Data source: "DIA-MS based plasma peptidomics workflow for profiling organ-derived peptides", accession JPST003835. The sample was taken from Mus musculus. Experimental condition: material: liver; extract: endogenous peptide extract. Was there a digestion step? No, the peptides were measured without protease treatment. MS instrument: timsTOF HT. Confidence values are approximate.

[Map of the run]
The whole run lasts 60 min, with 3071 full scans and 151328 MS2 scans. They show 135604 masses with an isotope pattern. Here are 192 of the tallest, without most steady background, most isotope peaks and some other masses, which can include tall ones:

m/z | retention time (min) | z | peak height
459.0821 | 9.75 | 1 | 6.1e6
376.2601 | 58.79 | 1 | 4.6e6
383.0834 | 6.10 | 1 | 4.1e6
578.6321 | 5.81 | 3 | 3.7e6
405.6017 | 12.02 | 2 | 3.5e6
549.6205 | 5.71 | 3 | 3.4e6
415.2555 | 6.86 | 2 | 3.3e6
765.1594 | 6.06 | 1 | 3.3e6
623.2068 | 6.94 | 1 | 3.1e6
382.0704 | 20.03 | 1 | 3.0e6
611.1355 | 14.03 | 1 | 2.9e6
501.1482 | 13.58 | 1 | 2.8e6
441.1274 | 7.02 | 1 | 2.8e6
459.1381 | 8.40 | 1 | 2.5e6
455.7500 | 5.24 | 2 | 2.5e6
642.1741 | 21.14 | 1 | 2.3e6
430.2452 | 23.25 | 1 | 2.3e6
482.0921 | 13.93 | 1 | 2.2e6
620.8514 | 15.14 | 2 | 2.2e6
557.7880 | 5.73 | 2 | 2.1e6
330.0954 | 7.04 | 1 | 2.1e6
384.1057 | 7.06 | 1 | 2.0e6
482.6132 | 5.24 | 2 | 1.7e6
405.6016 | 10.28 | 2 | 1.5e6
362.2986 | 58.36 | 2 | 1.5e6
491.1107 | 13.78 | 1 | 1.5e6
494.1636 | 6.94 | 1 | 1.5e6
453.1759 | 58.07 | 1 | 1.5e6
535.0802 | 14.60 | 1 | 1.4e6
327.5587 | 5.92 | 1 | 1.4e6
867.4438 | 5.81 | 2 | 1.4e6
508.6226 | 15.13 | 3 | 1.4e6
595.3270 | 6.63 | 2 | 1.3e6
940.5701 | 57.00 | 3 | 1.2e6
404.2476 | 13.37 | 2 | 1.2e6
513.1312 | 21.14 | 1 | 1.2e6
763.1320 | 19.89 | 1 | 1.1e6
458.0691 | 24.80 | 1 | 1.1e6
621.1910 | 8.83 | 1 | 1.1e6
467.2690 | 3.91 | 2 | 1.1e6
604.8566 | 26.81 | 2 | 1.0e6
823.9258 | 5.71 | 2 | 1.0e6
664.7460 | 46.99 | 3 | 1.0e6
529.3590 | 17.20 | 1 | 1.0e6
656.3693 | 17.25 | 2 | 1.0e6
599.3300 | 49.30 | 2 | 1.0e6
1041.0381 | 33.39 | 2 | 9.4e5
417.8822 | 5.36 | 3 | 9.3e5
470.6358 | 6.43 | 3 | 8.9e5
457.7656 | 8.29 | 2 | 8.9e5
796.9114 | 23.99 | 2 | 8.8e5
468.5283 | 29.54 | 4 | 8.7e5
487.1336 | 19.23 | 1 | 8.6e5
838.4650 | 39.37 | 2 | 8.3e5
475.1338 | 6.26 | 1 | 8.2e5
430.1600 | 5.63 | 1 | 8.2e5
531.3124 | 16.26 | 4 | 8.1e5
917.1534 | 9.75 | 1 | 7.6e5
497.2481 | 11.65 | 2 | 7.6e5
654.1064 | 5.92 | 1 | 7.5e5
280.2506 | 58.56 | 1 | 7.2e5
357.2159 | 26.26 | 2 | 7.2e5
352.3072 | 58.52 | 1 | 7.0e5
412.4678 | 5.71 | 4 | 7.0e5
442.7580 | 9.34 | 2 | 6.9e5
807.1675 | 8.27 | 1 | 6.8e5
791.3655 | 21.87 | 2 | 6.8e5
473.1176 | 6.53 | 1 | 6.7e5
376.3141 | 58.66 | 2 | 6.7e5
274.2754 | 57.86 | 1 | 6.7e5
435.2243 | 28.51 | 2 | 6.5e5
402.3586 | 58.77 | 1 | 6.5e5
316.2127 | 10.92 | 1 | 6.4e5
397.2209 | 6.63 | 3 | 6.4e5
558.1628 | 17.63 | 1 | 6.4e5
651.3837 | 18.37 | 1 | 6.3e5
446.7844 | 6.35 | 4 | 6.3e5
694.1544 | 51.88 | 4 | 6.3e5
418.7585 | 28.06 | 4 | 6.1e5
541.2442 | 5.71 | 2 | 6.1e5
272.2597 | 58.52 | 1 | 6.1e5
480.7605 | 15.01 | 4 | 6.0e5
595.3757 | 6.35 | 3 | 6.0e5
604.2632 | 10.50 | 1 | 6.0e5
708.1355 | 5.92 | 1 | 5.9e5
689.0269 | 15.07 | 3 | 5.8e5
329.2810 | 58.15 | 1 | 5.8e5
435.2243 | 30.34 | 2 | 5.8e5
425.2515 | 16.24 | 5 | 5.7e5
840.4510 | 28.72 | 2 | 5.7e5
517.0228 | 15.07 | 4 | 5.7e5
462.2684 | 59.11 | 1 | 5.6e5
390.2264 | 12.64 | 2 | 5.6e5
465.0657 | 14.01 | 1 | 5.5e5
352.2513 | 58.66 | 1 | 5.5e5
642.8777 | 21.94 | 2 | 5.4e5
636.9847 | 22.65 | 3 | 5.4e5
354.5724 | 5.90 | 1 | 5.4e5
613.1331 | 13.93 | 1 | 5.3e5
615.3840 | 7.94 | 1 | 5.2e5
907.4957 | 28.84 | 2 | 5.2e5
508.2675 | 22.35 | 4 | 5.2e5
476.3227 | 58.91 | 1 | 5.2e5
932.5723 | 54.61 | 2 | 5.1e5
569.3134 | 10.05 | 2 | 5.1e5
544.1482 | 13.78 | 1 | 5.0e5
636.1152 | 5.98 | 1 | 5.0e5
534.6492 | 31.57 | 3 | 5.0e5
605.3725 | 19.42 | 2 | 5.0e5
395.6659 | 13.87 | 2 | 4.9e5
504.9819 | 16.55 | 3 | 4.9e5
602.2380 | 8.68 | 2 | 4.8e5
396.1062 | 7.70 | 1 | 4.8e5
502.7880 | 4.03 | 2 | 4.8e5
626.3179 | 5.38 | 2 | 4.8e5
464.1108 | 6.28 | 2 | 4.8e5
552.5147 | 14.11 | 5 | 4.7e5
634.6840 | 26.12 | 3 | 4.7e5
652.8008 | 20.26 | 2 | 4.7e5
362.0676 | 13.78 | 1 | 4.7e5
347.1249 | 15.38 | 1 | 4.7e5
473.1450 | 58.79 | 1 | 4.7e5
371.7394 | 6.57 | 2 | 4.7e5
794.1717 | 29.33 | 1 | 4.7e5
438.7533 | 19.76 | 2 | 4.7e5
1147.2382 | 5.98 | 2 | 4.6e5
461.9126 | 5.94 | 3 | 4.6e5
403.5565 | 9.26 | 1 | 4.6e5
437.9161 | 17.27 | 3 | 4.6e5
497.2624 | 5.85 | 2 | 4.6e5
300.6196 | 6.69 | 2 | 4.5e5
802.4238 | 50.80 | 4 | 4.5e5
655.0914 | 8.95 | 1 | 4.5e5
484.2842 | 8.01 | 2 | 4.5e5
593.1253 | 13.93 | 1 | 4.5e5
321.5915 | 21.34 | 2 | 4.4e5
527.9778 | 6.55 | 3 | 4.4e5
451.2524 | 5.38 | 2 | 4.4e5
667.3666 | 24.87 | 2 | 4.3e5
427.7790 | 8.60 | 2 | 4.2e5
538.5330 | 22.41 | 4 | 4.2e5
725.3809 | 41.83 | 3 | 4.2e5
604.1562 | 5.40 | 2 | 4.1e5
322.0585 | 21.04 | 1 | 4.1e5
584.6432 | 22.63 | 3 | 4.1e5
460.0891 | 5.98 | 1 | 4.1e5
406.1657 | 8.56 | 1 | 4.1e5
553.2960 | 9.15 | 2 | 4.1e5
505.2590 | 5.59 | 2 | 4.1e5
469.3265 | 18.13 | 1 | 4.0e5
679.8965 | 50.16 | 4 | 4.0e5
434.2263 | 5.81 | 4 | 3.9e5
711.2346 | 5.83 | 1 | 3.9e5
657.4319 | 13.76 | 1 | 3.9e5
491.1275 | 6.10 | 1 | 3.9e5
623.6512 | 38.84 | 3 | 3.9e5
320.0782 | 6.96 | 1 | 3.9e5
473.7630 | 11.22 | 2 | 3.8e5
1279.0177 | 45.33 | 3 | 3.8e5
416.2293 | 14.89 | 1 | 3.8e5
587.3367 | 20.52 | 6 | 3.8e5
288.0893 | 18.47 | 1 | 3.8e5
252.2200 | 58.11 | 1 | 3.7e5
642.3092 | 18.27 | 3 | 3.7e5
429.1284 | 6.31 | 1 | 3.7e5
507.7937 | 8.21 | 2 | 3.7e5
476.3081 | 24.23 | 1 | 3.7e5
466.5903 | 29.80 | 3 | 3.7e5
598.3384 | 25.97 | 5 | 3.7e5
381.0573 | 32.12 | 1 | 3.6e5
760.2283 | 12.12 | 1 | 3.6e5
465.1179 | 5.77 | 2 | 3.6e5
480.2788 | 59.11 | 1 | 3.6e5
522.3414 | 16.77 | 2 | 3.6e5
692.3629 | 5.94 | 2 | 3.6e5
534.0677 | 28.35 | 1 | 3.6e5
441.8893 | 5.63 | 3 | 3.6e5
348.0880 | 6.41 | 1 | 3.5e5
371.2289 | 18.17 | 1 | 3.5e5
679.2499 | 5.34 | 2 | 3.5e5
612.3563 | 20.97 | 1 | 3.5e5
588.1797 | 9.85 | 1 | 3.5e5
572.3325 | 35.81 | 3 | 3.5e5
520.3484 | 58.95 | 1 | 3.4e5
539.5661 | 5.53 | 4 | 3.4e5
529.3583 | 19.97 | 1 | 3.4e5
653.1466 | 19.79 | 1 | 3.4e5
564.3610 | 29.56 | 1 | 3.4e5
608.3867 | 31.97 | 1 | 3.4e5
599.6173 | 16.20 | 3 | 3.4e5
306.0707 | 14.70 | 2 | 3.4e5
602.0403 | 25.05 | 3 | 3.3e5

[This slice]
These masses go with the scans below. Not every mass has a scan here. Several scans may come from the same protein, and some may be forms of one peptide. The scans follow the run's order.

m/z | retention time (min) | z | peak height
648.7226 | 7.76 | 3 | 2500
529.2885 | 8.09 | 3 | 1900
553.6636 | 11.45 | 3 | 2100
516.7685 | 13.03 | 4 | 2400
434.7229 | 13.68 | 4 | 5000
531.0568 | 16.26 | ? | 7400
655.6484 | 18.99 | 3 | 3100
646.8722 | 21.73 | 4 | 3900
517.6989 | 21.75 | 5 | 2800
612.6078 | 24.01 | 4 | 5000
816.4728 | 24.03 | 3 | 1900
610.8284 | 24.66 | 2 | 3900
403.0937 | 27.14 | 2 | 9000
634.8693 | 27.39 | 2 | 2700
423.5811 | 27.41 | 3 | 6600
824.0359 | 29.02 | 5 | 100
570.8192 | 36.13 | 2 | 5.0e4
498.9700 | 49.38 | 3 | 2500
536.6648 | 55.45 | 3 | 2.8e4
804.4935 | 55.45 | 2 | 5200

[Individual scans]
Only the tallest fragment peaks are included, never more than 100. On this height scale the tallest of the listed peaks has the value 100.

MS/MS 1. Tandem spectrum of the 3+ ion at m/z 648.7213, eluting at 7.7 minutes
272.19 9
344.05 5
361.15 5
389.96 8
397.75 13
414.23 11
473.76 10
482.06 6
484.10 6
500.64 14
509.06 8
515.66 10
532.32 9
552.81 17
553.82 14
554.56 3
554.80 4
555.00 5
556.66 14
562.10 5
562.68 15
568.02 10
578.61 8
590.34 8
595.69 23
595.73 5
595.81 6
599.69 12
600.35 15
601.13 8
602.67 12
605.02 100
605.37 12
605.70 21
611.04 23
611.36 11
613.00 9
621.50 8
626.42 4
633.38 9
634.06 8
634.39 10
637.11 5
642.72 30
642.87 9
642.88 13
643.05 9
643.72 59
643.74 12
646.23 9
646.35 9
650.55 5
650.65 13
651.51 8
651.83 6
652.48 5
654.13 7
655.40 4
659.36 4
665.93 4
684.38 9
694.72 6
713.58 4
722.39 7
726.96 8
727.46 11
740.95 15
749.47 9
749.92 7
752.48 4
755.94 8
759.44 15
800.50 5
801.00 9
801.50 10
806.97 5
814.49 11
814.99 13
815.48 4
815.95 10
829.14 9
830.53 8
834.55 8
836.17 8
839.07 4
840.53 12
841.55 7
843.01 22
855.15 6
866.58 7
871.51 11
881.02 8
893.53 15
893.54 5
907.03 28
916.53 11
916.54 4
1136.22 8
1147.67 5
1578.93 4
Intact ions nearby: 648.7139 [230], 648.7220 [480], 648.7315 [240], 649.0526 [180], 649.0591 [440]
Peaks accounted for:
y9^2	552.81
y12^2	759.44
b7	840.53
b12^2	740.95
b13^2	814.49
b14^2	843.01
b15^2	907.03
y14-NH3^2	871.51
prec-H2O^3	642.72
prec-NH3^3	643.05
b13^2 13C	814.99
Top hit: GKIKRKELRNKEFGQL
Probability: 0.90

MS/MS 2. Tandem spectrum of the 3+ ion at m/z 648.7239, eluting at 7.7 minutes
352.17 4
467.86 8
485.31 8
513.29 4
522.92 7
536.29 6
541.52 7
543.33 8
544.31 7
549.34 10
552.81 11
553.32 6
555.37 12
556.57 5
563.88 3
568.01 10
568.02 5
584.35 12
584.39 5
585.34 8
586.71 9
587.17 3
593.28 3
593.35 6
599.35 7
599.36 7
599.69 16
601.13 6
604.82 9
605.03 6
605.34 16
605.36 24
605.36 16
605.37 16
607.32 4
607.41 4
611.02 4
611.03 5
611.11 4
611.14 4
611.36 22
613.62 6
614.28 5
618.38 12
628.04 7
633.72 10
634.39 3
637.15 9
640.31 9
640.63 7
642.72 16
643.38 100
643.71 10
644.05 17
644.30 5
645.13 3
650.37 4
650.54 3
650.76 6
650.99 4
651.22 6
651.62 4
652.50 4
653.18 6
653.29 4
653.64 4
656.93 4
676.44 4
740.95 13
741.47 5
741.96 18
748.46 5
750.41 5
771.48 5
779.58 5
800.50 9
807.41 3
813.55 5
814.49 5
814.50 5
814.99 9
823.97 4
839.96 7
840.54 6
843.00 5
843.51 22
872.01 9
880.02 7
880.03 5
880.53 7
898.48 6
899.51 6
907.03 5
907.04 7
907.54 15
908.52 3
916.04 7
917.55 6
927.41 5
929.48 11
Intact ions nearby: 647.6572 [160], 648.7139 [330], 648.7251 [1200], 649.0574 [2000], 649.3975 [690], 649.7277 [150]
Same precursor as scan 1 and at about the same time. The peaks in common include that scan's b7, b12^2, b13^2, b14^2, b15^2 and y9^2.
Peaks accounted for:
y9^2	552.81
y14^2	880.02
b7	840.54
b9^2	555.37
b11^2	676.44
b12^2	740.95
b13^2	814.49
b14^2	843.00
b15^2	907.03
y12-H2O^2	750.41
prec-H2O^3	642.72
b13^2 13C	814.99
Top hit: GKIKRKELRNKEFGQL
Probability: 0.90

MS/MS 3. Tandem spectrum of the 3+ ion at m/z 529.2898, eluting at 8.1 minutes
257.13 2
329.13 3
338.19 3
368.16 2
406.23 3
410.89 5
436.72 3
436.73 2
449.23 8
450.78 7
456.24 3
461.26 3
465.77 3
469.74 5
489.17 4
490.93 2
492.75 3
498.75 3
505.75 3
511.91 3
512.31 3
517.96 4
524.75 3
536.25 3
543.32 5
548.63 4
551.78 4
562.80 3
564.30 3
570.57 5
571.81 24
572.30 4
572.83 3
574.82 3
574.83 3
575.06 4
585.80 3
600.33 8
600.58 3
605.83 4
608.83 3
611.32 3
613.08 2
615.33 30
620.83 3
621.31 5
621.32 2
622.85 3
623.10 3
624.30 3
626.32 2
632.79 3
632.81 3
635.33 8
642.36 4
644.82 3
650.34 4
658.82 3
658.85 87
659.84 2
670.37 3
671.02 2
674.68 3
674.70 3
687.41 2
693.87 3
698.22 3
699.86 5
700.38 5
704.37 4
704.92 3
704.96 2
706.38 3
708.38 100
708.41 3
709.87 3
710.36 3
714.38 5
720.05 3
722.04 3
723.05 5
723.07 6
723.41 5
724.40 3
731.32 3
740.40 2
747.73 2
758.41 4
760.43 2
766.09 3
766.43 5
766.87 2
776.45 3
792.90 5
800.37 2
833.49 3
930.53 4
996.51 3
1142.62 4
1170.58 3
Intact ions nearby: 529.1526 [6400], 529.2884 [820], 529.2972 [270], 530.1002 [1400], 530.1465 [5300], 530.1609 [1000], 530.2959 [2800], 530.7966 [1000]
Peaks accounted for:
y6	687.41
y8	930.53
y8^2	465.77
y10	1142.62
y10^2	571.81
y11^2	615.33
y12^2	658.85
y13^2	708.38
b12^2	621.31
y10-H2O^2	562.80
y12-NH3^2	650.34
y13-NH3^2	699.86
Top hit: AVVSSPDKDRGEVVK
Probability: 0.99

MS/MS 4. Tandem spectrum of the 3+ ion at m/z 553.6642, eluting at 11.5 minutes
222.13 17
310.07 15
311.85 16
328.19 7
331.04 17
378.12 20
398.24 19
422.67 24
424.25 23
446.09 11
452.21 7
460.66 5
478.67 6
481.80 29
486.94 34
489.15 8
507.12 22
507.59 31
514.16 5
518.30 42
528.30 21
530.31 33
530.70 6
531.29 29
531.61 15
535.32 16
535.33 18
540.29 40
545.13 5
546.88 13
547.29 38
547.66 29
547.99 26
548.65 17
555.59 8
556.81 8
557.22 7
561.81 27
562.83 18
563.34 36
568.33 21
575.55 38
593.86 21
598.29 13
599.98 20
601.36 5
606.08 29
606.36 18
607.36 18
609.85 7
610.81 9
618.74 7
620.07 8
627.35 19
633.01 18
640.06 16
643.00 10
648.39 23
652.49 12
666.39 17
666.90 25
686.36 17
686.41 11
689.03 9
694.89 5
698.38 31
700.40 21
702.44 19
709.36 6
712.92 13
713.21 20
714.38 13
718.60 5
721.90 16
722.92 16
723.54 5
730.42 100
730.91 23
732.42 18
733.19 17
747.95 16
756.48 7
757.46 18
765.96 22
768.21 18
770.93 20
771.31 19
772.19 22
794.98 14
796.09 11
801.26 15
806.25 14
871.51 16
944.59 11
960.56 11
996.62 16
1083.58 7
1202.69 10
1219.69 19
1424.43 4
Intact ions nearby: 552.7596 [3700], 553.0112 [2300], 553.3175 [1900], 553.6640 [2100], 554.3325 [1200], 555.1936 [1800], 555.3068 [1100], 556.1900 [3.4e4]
Peaks accounted for:
y4	535.33
y5	606.36
y10^2	609.85
y11^2	666.39
y12^2	730.42
b3	328.19
b6	698.38
b10^2	562.83
b12^2	700.40
y4-NH3	518.30
y8-NH3	944.59
y12-NH3^2	721.90
b4-NH3	424.25
b11-H2O^2	627.35
b13-H2O^2	747.95
prec-H2O^3	547.66
prec-NH3^3	547.99
y11^2 13C	666.90
Top hit: AKQIQEARKAFKIQ
Probability: 0.99

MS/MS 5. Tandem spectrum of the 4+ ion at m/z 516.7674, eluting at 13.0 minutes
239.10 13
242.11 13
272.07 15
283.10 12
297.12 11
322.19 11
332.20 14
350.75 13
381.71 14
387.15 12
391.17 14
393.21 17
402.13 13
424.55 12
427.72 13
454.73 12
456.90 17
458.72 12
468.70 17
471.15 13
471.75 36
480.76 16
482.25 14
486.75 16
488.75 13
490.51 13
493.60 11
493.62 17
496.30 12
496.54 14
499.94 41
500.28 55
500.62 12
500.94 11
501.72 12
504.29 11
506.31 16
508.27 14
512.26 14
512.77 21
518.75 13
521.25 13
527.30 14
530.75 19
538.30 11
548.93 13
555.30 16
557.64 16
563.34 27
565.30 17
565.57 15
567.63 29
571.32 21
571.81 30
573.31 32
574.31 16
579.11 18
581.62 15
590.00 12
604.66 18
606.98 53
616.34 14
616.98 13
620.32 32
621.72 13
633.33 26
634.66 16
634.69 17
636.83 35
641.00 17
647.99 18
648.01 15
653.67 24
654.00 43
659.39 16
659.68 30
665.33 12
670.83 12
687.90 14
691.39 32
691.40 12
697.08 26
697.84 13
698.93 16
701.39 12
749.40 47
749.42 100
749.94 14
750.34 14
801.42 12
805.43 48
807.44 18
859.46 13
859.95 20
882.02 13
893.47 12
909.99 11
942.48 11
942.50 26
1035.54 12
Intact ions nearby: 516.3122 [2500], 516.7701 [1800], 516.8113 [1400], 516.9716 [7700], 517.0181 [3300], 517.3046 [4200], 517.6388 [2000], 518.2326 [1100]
Peaks accounted for:
y2	322.19
y4	506.31
y5	563.34
y6	691.39
y7	805.43
y8	942.48
y8^2	471.75
y10^2	571.32
y11^2	636.83
y13^2	749.42
y13^3	499.94
y15^2	859.46
y15^3	573.31
y16^2	909.99
y16^3	606.98
y17^4	480.76
y18^3	659.68
b17^3	581.62
prec-H2O^4	512.26
int. LAF	332.20
y13^3 13C	500.28
Top hit: SGTTGYPKMAKHNQGLAFR
Probability: 0.99

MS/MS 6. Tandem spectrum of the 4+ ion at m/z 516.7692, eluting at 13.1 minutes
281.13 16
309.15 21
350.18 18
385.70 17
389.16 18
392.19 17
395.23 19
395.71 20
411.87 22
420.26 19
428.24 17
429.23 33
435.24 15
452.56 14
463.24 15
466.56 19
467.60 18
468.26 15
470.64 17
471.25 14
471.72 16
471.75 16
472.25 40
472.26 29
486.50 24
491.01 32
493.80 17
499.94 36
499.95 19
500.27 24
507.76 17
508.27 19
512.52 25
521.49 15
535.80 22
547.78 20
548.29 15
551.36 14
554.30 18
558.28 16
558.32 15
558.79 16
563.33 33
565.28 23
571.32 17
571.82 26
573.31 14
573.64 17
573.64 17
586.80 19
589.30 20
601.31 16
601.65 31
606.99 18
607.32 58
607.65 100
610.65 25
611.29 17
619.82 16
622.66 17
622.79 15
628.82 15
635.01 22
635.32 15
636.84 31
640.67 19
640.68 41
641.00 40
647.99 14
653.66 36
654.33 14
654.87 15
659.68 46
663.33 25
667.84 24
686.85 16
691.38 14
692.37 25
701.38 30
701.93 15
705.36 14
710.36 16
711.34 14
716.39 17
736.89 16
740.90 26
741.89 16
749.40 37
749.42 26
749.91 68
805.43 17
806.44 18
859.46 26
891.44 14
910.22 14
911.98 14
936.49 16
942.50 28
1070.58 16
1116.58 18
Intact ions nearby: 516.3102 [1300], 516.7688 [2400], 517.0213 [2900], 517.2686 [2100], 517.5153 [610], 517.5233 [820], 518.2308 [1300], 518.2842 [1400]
The same precursor as scan 5 and at about the same time. The peaks in common include that scan's y10^2, y11^2, y13^2, y13^3, y15^2, y15^3, y16^3 and y18^3.
Peaks accounted for:
y5	563.33
y6	691.38
y7	805.43
y8	942.50
y8^2	471.75
y9	1070.58
y9^2	535.80
y10^2	571.32
y11^2	636.84
y13^2	749.40
y13^3	499.94
y14^3	554.30
y15^2	859.46
y15^3	573.31
y16^3	606.99
y17^3	640.67
y18^3	659.68
y8-NH3^2	463.24
y12-NH3^2	692.37
y13-NH3^2	740.90
prec-NH3^4	512.52
int. PKMA	428.24
y15^3 13C	573.64
y17^3 13C	641.00
Top hit: SGTTGYPKMAKHNQGLAFR
Probability: 0.99

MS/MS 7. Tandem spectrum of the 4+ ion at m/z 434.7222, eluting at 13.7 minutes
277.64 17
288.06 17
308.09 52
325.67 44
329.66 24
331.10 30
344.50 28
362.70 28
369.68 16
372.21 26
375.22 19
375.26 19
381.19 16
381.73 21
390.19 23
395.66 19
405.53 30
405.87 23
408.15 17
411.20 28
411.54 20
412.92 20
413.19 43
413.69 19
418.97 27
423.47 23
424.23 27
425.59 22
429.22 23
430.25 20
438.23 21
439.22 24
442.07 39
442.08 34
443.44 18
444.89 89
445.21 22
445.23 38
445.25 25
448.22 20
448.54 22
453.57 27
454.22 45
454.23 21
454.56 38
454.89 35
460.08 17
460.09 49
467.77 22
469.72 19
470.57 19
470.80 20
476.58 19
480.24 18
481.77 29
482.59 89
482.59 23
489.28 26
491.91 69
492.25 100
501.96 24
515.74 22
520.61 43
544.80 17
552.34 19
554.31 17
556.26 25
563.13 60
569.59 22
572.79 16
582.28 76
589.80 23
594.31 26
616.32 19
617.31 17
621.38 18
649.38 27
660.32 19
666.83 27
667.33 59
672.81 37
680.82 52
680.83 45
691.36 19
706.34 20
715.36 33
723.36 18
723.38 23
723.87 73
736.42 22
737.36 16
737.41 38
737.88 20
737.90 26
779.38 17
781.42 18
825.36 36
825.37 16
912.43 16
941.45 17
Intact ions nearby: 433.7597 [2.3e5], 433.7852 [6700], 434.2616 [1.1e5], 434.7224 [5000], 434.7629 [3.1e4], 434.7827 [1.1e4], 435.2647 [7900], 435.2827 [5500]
Peaks accounted for:
b4	445.21
b5	582.28
b7	825.36
b7^2	413.19
b8^2	469.72
b10^2	616.32
b10^3	411.20
b11^2	680.83
b11^3	454.22
b12^2	737.36
b12^3	491.91
Top hit: SSRNHQDLHRELLM
Probability: 0.90

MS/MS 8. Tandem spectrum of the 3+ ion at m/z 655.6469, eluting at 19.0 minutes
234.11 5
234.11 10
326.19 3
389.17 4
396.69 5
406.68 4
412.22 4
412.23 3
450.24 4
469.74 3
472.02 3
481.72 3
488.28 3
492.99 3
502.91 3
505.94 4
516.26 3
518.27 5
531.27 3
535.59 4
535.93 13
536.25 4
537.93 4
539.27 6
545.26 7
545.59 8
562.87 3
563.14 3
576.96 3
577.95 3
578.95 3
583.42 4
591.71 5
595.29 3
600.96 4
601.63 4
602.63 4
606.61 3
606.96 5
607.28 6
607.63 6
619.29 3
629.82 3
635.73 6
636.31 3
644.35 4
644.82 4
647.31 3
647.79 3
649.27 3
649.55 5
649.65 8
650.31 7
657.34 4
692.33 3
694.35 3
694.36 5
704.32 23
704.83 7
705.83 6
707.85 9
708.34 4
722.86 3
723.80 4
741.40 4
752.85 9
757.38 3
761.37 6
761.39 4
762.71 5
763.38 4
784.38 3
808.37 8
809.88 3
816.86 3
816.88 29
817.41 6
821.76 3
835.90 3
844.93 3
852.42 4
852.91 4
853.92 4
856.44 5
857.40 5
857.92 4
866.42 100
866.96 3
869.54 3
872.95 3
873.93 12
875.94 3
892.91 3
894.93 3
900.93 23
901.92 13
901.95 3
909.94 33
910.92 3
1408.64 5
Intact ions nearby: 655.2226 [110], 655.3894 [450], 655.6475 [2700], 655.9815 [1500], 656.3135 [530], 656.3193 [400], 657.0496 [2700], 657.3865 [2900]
Peaks accounted for:
y2	234.11
y16^2	873.93
b5	531.27
b6	644.35
b7	741.40
b8	856.44
b12^2	647.31
b13^2	704.32
b14^2	752.85
b15^2	816.88
b16^2	866.42
b17^2	909.94
y7-NH3^2	396.69
b15-NH3^2	808.37
b16-H2O^2	857.40
b17-H2O^2	900.93
prec-H2O^3	649.65
int. PQVS	412.22
Top hit: SMGVRLPDNADHNPQVSQ
Probability: 0.99

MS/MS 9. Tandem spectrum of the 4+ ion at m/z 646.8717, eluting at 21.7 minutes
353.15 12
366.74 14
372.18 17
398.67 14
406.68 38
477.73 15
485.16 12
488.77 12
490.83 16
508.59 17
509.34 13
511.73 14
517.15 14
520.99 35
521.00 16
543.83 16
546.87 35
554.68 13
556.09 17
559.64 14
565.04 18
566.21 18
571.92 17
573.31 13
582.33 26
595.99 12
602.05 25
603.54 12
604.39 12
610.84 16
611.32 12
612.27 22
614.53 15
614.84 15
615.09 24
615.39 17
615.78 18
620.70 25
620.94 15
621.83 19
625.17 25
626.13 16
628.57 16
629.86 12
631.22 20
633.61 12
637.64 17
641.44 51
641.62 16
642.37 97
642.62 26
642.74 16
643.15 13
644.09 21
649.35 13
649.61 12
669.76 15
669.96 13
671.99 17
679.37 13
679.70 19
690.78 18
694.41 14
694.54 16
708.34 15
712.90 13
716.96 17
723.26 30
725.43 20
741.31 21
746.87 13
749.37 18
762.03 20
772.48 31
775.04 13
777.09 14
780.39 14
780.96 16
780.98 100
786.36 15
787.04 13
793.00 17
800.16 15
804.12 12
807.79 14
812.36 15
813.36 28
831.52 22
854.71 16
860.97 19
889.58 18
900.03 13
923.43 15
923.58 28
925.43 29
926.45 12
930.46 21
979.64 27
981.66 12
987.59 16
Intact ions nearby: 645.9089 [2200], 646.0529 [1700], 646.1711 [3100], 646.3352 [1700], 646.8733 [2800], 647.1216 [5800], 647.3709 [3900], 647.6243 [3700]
Peaks accounted for:
y5	641.44
y8	979.64
y9^2	546.87
y10^2	604.39
y13^2	780.98
y13^3	520.99
y16^3	615.39
y19^3	725.43
b6	612.27
b7	741.31
b8	812.36
b8^2	406.68
b9	925.43
b14^2	746.87
y13-NH3^2	772.48
prec-H2O^4	642.37
prec-NH3^4	642.62
int. PKQDL	582.33
Top hit: HSSVSNEALVPKQDLPQIKRPLK
Probability: 0.90

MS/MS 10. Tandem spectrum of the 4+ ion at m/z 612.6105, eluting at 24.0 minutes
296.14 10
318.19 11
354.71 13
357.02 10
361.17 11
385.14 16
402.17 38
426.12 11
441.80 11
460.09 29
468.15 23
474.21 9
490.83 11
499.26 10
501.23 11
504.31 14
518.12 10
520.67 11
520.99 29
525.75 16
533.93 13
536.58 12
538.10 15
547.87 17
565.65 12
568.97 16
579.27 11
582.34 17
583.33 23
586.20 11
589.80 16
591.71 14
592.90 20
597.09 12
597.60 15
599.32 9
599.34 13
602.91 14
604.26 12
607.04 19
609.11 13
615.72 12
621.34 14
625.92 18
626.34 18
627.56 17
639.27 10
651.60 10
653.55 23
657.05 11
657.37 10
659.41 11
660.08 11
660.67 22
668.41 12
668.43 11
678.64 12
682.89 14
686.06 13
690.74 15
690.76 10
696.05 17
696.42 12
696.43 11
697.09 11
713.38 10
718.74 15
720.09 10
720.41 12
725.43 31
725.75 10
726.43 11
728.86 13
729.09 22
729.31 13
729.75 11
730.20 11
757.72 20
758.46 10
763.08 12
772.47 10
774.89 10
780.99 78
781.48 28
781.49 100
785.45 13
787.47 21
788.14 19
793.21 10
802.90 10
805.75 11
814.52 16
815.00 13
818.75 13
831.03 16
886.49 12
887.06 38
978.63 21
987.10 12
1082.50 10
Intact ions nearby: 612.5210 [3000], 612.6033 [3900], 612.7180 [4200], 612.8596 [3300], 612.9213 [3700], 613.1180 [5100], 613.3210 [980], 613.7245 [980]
Compared with scan 9, this peptide measures about 137.04 Da lighter. The peaks in common include that scan's y13^2, y13^3 and y19^3. Moved by the same mass: that scan's b7 to 604.26 (b6 here).
Peaks accounted for:
y7^2	441.80
y11^2	668.41
y13^2	780.99
y13^3	520.99
y15^2	887.06
y15^3	591.71
y17^2	987.10
y18^3	696.42
y19^3	725.43
y20^3	758.46
y21^3	787.47
b4	361.17
b6	604.26
y11-H2O^2	659.41
y13-NH3^2	772.47
b15-NH3^2	774.89
int. SNEA	402.17
y13^2 13C	781.49
Top hit: SSVSNEALVPKQDLPQIKRPLK
Probability: 0.90

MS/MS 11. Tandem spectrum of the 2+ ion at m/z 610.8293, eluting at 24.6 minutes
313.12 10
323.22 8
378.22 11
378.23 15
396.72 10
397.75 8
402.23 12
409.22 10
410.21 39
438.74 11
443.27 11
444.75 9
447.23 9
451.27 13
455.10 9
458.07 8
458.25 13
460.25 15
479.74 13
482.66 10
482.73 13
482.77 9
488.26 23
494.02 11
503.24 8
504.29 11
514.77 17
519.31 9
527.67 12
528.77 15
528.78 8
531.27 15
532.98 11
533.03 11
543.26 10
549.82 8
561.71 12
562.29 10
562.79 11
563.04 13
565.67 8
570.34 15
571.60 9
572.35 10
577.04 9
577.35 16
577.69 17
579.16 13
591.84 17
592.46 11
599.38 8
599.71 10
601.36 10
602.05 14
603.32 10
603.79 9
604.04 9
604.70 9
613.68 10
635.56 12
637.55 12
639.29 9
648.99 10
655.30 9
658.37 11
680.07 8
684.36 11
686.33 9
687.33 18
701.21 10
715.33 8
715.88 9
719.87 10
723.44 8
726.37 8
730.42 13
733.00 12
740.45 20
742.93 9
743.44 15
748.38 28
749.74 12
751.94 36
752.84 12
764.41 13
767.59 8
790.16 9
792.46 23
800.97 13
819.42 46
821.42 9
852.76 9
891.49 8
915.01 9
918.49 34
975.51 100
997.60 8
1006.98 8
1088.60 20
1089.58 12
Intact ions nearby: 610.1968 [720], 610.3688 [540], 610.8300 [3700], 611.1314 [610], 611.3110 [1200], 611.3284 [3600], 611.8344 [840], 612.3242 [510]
Peaks accounted for:
b4	504.29
b5	601.36
b6	748.38
b7	819.42
b7^2	410.21
b8	918.49
b9	975.51
b9^2	488.26
b10	1088.60
b3-H2O	323.22
b9-NH3^2	479.74
Top hit: ALRYPM[Oxidation]AVGLN
Probability: 0.98

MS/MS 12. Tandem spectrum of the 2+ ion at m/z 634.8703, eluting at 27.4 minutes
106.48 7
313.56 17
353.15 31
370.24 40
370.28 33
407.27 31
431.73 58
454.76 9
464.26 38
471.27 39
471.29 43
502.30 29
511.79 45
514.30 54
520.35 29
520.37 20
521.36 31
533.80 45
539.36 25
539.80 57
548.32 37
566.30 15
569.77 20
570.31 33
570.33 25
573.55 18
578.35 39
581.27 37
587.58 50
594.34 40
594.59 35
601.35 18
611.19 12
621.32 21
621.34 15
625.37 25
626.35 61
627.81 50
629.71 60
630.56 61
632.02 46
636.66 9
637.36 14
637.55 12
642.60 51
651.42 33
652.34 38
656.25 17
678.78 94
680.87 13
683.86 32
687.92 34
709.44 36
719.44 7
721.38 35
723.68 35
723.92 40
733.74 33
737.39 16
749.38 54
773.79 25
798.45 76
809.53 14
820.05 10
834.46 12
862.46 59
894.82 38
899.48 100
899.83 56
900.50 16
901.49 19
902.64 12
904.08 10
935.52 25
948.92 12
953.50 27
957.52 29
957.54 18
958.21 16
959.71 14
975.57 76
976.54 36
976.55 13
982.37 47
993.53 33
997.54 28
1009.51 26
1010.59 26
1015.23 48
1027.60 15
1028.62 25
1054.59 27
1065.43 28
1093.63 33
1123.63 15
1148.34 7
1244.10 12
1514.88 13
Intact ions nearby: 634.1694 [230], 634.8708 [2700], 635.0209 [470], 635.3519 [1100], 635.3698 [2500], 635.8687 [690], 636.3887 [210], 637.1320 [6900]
Peaks accounted for:
y3	407.27
y4	520.35
y6	798.45
y7	899.48
y8	1027.60
y8^2	514.30
y9^2	578.35
b3	370.24
b4	471.29
b6	749.38
b7	862.46
b7^2	431.73
b8	975.57
b8-H2O	957.54
prec-NH3^2	626.35
Top hit: [Acetyl]-AKKTYDLLFK
Probability: 0.99

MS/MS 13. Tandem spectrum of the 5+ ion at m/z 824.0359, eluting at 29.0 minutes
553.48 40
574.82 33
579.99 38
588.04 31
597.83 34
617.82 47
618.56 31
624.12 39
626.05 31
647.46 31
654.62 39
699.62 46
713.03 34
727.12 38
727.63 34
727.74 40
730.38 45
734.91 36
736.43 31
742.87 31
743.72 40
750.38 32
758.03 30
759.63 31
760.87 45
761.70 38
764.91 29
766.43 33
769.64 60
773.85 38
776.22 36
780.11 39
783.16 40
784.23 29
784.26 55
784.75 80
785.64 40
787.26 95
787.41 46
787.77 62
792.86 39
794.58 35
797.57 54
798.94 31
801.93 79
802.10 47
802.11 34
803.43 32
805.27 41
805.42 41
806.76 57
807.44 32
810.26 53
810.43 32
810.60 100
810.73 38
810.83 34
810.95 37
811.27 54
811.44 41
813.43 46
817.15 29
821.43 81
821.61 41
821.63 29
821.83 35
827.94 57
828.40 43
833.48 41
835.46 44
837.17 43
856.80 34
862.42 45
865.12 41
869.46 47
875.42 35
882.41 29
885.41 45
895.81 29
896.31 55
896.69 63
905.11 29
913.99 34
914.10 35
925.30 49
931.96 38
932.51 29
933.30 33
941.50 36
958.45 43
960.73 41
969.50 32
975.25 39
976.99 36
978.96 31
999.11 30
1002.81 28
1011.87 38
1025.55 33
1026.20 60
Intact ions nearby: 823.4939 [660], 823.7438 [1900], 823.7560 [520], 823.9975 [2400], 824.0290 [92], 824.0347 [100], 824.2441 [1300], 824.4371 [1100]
Peaks accounted for: none made
Top hit: unidentified

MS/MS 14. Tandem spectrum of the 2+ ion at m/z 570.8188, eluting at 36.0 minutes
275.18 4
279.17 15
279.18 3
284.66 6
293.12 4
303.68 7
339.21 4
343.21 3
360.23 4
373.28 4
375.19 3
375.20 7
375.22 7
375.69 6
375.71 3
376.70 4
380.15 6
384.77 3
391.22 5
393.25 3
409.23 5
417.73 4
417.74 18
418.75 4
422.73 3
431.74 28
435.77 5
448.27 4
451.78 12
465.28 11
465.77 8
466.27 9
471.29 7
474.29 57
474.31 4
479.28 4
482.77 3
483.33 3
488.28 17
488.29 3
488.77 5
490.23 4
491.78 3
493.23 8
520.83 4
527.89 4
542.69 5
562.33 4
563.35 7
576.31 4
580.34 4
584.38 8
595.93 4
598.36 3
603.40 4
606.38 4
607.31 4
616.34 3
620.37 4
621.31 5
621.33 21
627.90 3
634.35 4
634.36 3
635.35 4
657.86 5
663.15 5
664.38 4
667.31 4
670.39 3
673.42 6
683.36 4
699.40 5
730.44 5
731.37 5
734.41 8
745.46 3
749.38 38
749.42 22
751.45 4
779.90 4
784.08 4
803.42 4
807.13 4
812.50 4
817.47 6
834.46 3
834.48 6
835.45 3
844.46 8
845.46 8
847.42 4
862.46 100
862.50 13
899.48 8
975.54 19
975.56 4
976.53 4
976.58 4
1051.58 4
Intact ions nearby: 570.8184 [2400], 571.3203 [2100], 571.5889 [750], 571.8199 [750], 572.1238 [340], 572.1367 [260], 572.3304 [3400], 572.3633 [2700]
Relative to scan 12, the neutral mass is about 128.10 Da lighter. Shared peaks include scan 12's b4, b6, b7, b7^2 and b8. Moved by the same mass: scan 12's y3 to 279.17 (y2 here), y8 to 899.48 (y7 here).
Peaks accounted for:
y2	279.17
y7	899.48
b4	471.29
b6	749.38
b6^2	375.20
b7	862.46
b7^2	431.74
b8	975.54
b8^2	488.28
b5-H2O	616.34
b6-H2O	731.37
b7-H2O	844.46
b7-H2O^2	422.73
int. TYDL	493.23
b7-H2O 13C	845.46
Top hit: [Acetyl]-AKKTYDLLF
Probability: 0.99

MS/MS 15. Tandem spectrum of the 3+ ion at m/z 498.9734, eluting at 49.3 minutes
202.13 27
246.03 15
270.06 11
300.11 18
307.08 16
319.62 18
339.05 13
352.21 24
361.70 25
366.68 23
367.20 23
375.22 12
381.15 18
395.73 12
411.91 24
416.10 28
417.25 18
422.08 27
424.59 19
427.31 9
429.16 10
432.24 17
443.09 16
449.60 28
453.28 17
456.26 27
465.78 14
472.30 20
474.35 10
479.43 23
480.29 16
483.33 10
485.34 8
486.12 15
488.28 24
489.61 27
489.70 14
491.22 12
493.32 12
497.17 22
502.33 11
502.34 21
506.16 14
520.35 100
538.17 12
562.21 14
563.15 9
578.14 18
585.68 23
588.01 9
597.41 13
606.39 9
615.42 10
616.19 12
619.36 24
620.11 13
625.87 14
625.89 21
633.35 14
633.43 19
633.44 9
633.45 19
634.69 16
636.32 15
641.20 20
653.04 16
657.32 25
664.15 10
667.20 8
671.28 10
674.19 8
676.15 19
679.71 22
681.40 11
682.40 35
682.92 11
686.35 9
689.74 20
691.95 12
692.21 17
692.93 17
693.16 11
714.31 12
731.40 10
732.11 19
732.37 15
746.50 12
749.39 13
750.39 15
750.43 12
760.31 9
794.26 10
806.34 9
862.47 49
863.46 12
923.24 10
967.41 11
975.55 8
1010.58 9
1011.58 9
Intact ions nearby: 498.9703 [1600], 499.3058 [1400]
Compared with scan 12, the neutral mass is about 226.17 Da heavier. Shared peaks include that scan's b6, b7 and b8. Moved by the same mass: scan 12's y3 to 633.43 (y5 here).
Peaks accounted for:
y4	520.35
y5	633.43
b6	749.39
b7	862.47
b8	975.55
b8^2	488.28
b10^2	625.87
b11^2	682.40
y4-H2O	502.34
y11-NH3^2	682.92
b4-H2O	453.28
b6-NH3	732.37
b6-NH3^2	366.68
Top hit: [Acetyl]-AKKTYDLLFKLL
Probability: 0.90

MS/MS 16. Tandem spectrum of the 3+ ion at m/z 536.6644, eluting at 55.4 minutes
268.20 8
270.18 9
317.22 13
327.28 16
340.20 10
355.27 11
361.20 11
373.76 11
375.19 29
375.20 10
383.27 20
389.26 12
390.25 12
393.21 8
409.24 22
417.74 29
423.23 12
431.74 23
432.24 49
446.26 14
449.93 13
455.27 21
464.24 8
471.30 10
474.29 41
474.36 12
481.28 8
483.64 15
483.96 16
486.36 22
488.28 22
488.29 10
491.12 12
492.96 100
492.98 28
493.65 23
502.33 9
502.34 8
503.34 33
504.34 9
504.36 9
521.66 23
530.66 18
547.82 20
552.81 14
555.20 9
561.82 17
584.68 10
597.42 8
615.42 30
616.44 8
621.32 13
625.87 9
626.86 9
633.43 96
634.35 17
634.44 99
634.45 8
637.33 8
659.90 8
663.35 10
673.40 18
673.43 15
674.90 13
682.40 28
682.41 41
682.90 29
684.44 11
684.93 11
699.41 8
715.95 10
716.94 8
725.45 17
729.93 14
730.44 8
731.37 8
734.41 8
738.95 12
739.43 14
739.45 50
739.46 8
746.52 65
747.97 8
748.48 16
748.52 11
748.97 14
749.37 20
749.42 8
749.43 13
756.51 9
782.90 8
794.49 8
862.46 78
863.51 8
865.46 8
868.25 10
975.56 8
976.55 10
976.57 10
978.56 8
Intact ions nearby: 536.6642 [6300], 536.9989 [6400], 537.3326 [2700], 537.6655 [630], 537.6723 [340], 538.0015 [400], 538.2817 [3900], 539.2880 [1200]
Relative to scan 15, the neutral mass is about 113.07 Da heavier. Shared peaks include that scan's b6, b7, b8, b8^2, b10^2 and b11^2. Moved by the same mass: that scan's y4 to 633.43 (y5 here), y5 to 746.52 (y6 here).
Peaks accounted for:
y4	486.36
y5	633.43
y5^2	317.22
y6	746.52
y6^2	373.76
y12^2	747.97
b4	471.30
b5	634.35
b6	749.37
b6^2	375.19
b7	862.46
b7^2	431.74
b8	975.56
b8^2	488.28
b9^2	561.82
b10^2	625.87
b11^2	682.40
b12^2	738.95
y11-H2O^2	674.90
y12-NH3^2	739.45
b6-H2O	731.37
b9-H2O^2	552.81
b11-H2O^2	673.40
b12-H2O^2	729.93
b12-NH3^2	730.44
prec-H2O^3	530.66
int. KLL	355.27
int. KTY-H2O	375.20
int. KTY	393.21
b11^2 13C	682.90
Top hit: [Acetyl]-AKKTYDLLFKLLL
Probability: 0.99

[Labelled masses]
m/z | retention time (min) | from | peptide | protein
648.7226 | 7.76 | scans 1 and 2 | GKIKRKELRNKEFGQL | Acsm1
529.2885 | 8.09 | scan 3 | AVVSSPDKDRGEVVK | Acsm1
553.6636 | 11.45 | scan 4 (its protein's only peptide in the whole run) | AKQIQEARKAFKIQ | Gsta1 (rests on one peptide)
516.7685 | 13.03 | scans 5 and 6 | SGTTGYPKMAKHNQGLAFR | Acsm1
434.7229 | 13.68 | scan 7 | SSRNHQDLHRELLM | Fam107b
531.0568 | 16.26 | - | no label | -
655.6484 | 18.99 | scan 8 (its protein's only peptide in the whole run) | SMGVRLPDNADHNPQVSQ | Ecd (rests on one peptide)
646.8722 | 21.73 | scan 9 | HSSVSNEALVPKQDLPQIKRPLK | Rmnd1
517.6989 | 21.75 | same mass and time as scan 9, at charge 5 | HSSVSNEALVPKQDLPQIKRPLK | Rmnd1
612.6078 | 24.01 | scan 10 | SSVSNEALVPKQDLPQIKRPLK | Rmnd1
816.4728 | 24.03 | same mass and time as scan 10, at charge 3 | SSVSNEALVPKQDLPQIKRPLK | Rmnd1
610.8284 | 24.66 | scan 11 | ALRYPM[Oxidation]AVGLN | Rpl36
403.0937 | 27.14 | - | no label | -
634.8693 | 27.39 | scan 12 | [Acetyl]-AKKTYDLLFK | Rab10
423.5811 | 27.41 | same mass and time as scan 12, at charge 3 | [Acetyl]-AKKTYDLLFK | Rab10
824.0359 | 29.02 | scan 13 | no label | -
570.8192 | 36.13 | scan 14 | [Acetyl]-AKKTYDLLF | Rab10
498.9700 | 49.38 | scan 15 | [Acetyl]-AKKTYDLLFKLL | Rab10
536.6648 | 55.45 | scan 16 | [Acetyl]-AKKTYDLLFKLLL | Rab10
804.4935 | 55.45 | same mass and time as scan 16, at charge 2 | [Acetyl]-AKKTYDLLFKLLL | Rab10

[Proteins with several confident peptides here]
- Scans 1, 2, 3, 5 and 6: 3 peptides of Acyl-coenzyme A synthetase ACSM1, mitochondrial (Acsm1, Q91VA0). These scans cover residues 223-241, 494-508 and 558-573 of its 573 residues.
- Scans 9 and 10: 2 peptides of Required for meiotic nuclear division protein 1 homolog (Rmnd1, Q8CI78). These scans cover residues 128-150 of its 450 residues.
- Scans 12, 14, 15 and 16: 4 peptides of Ras-related protein Rab-10 (Rab10, P61027). These scans cover residues 2-14 of its 200 residues.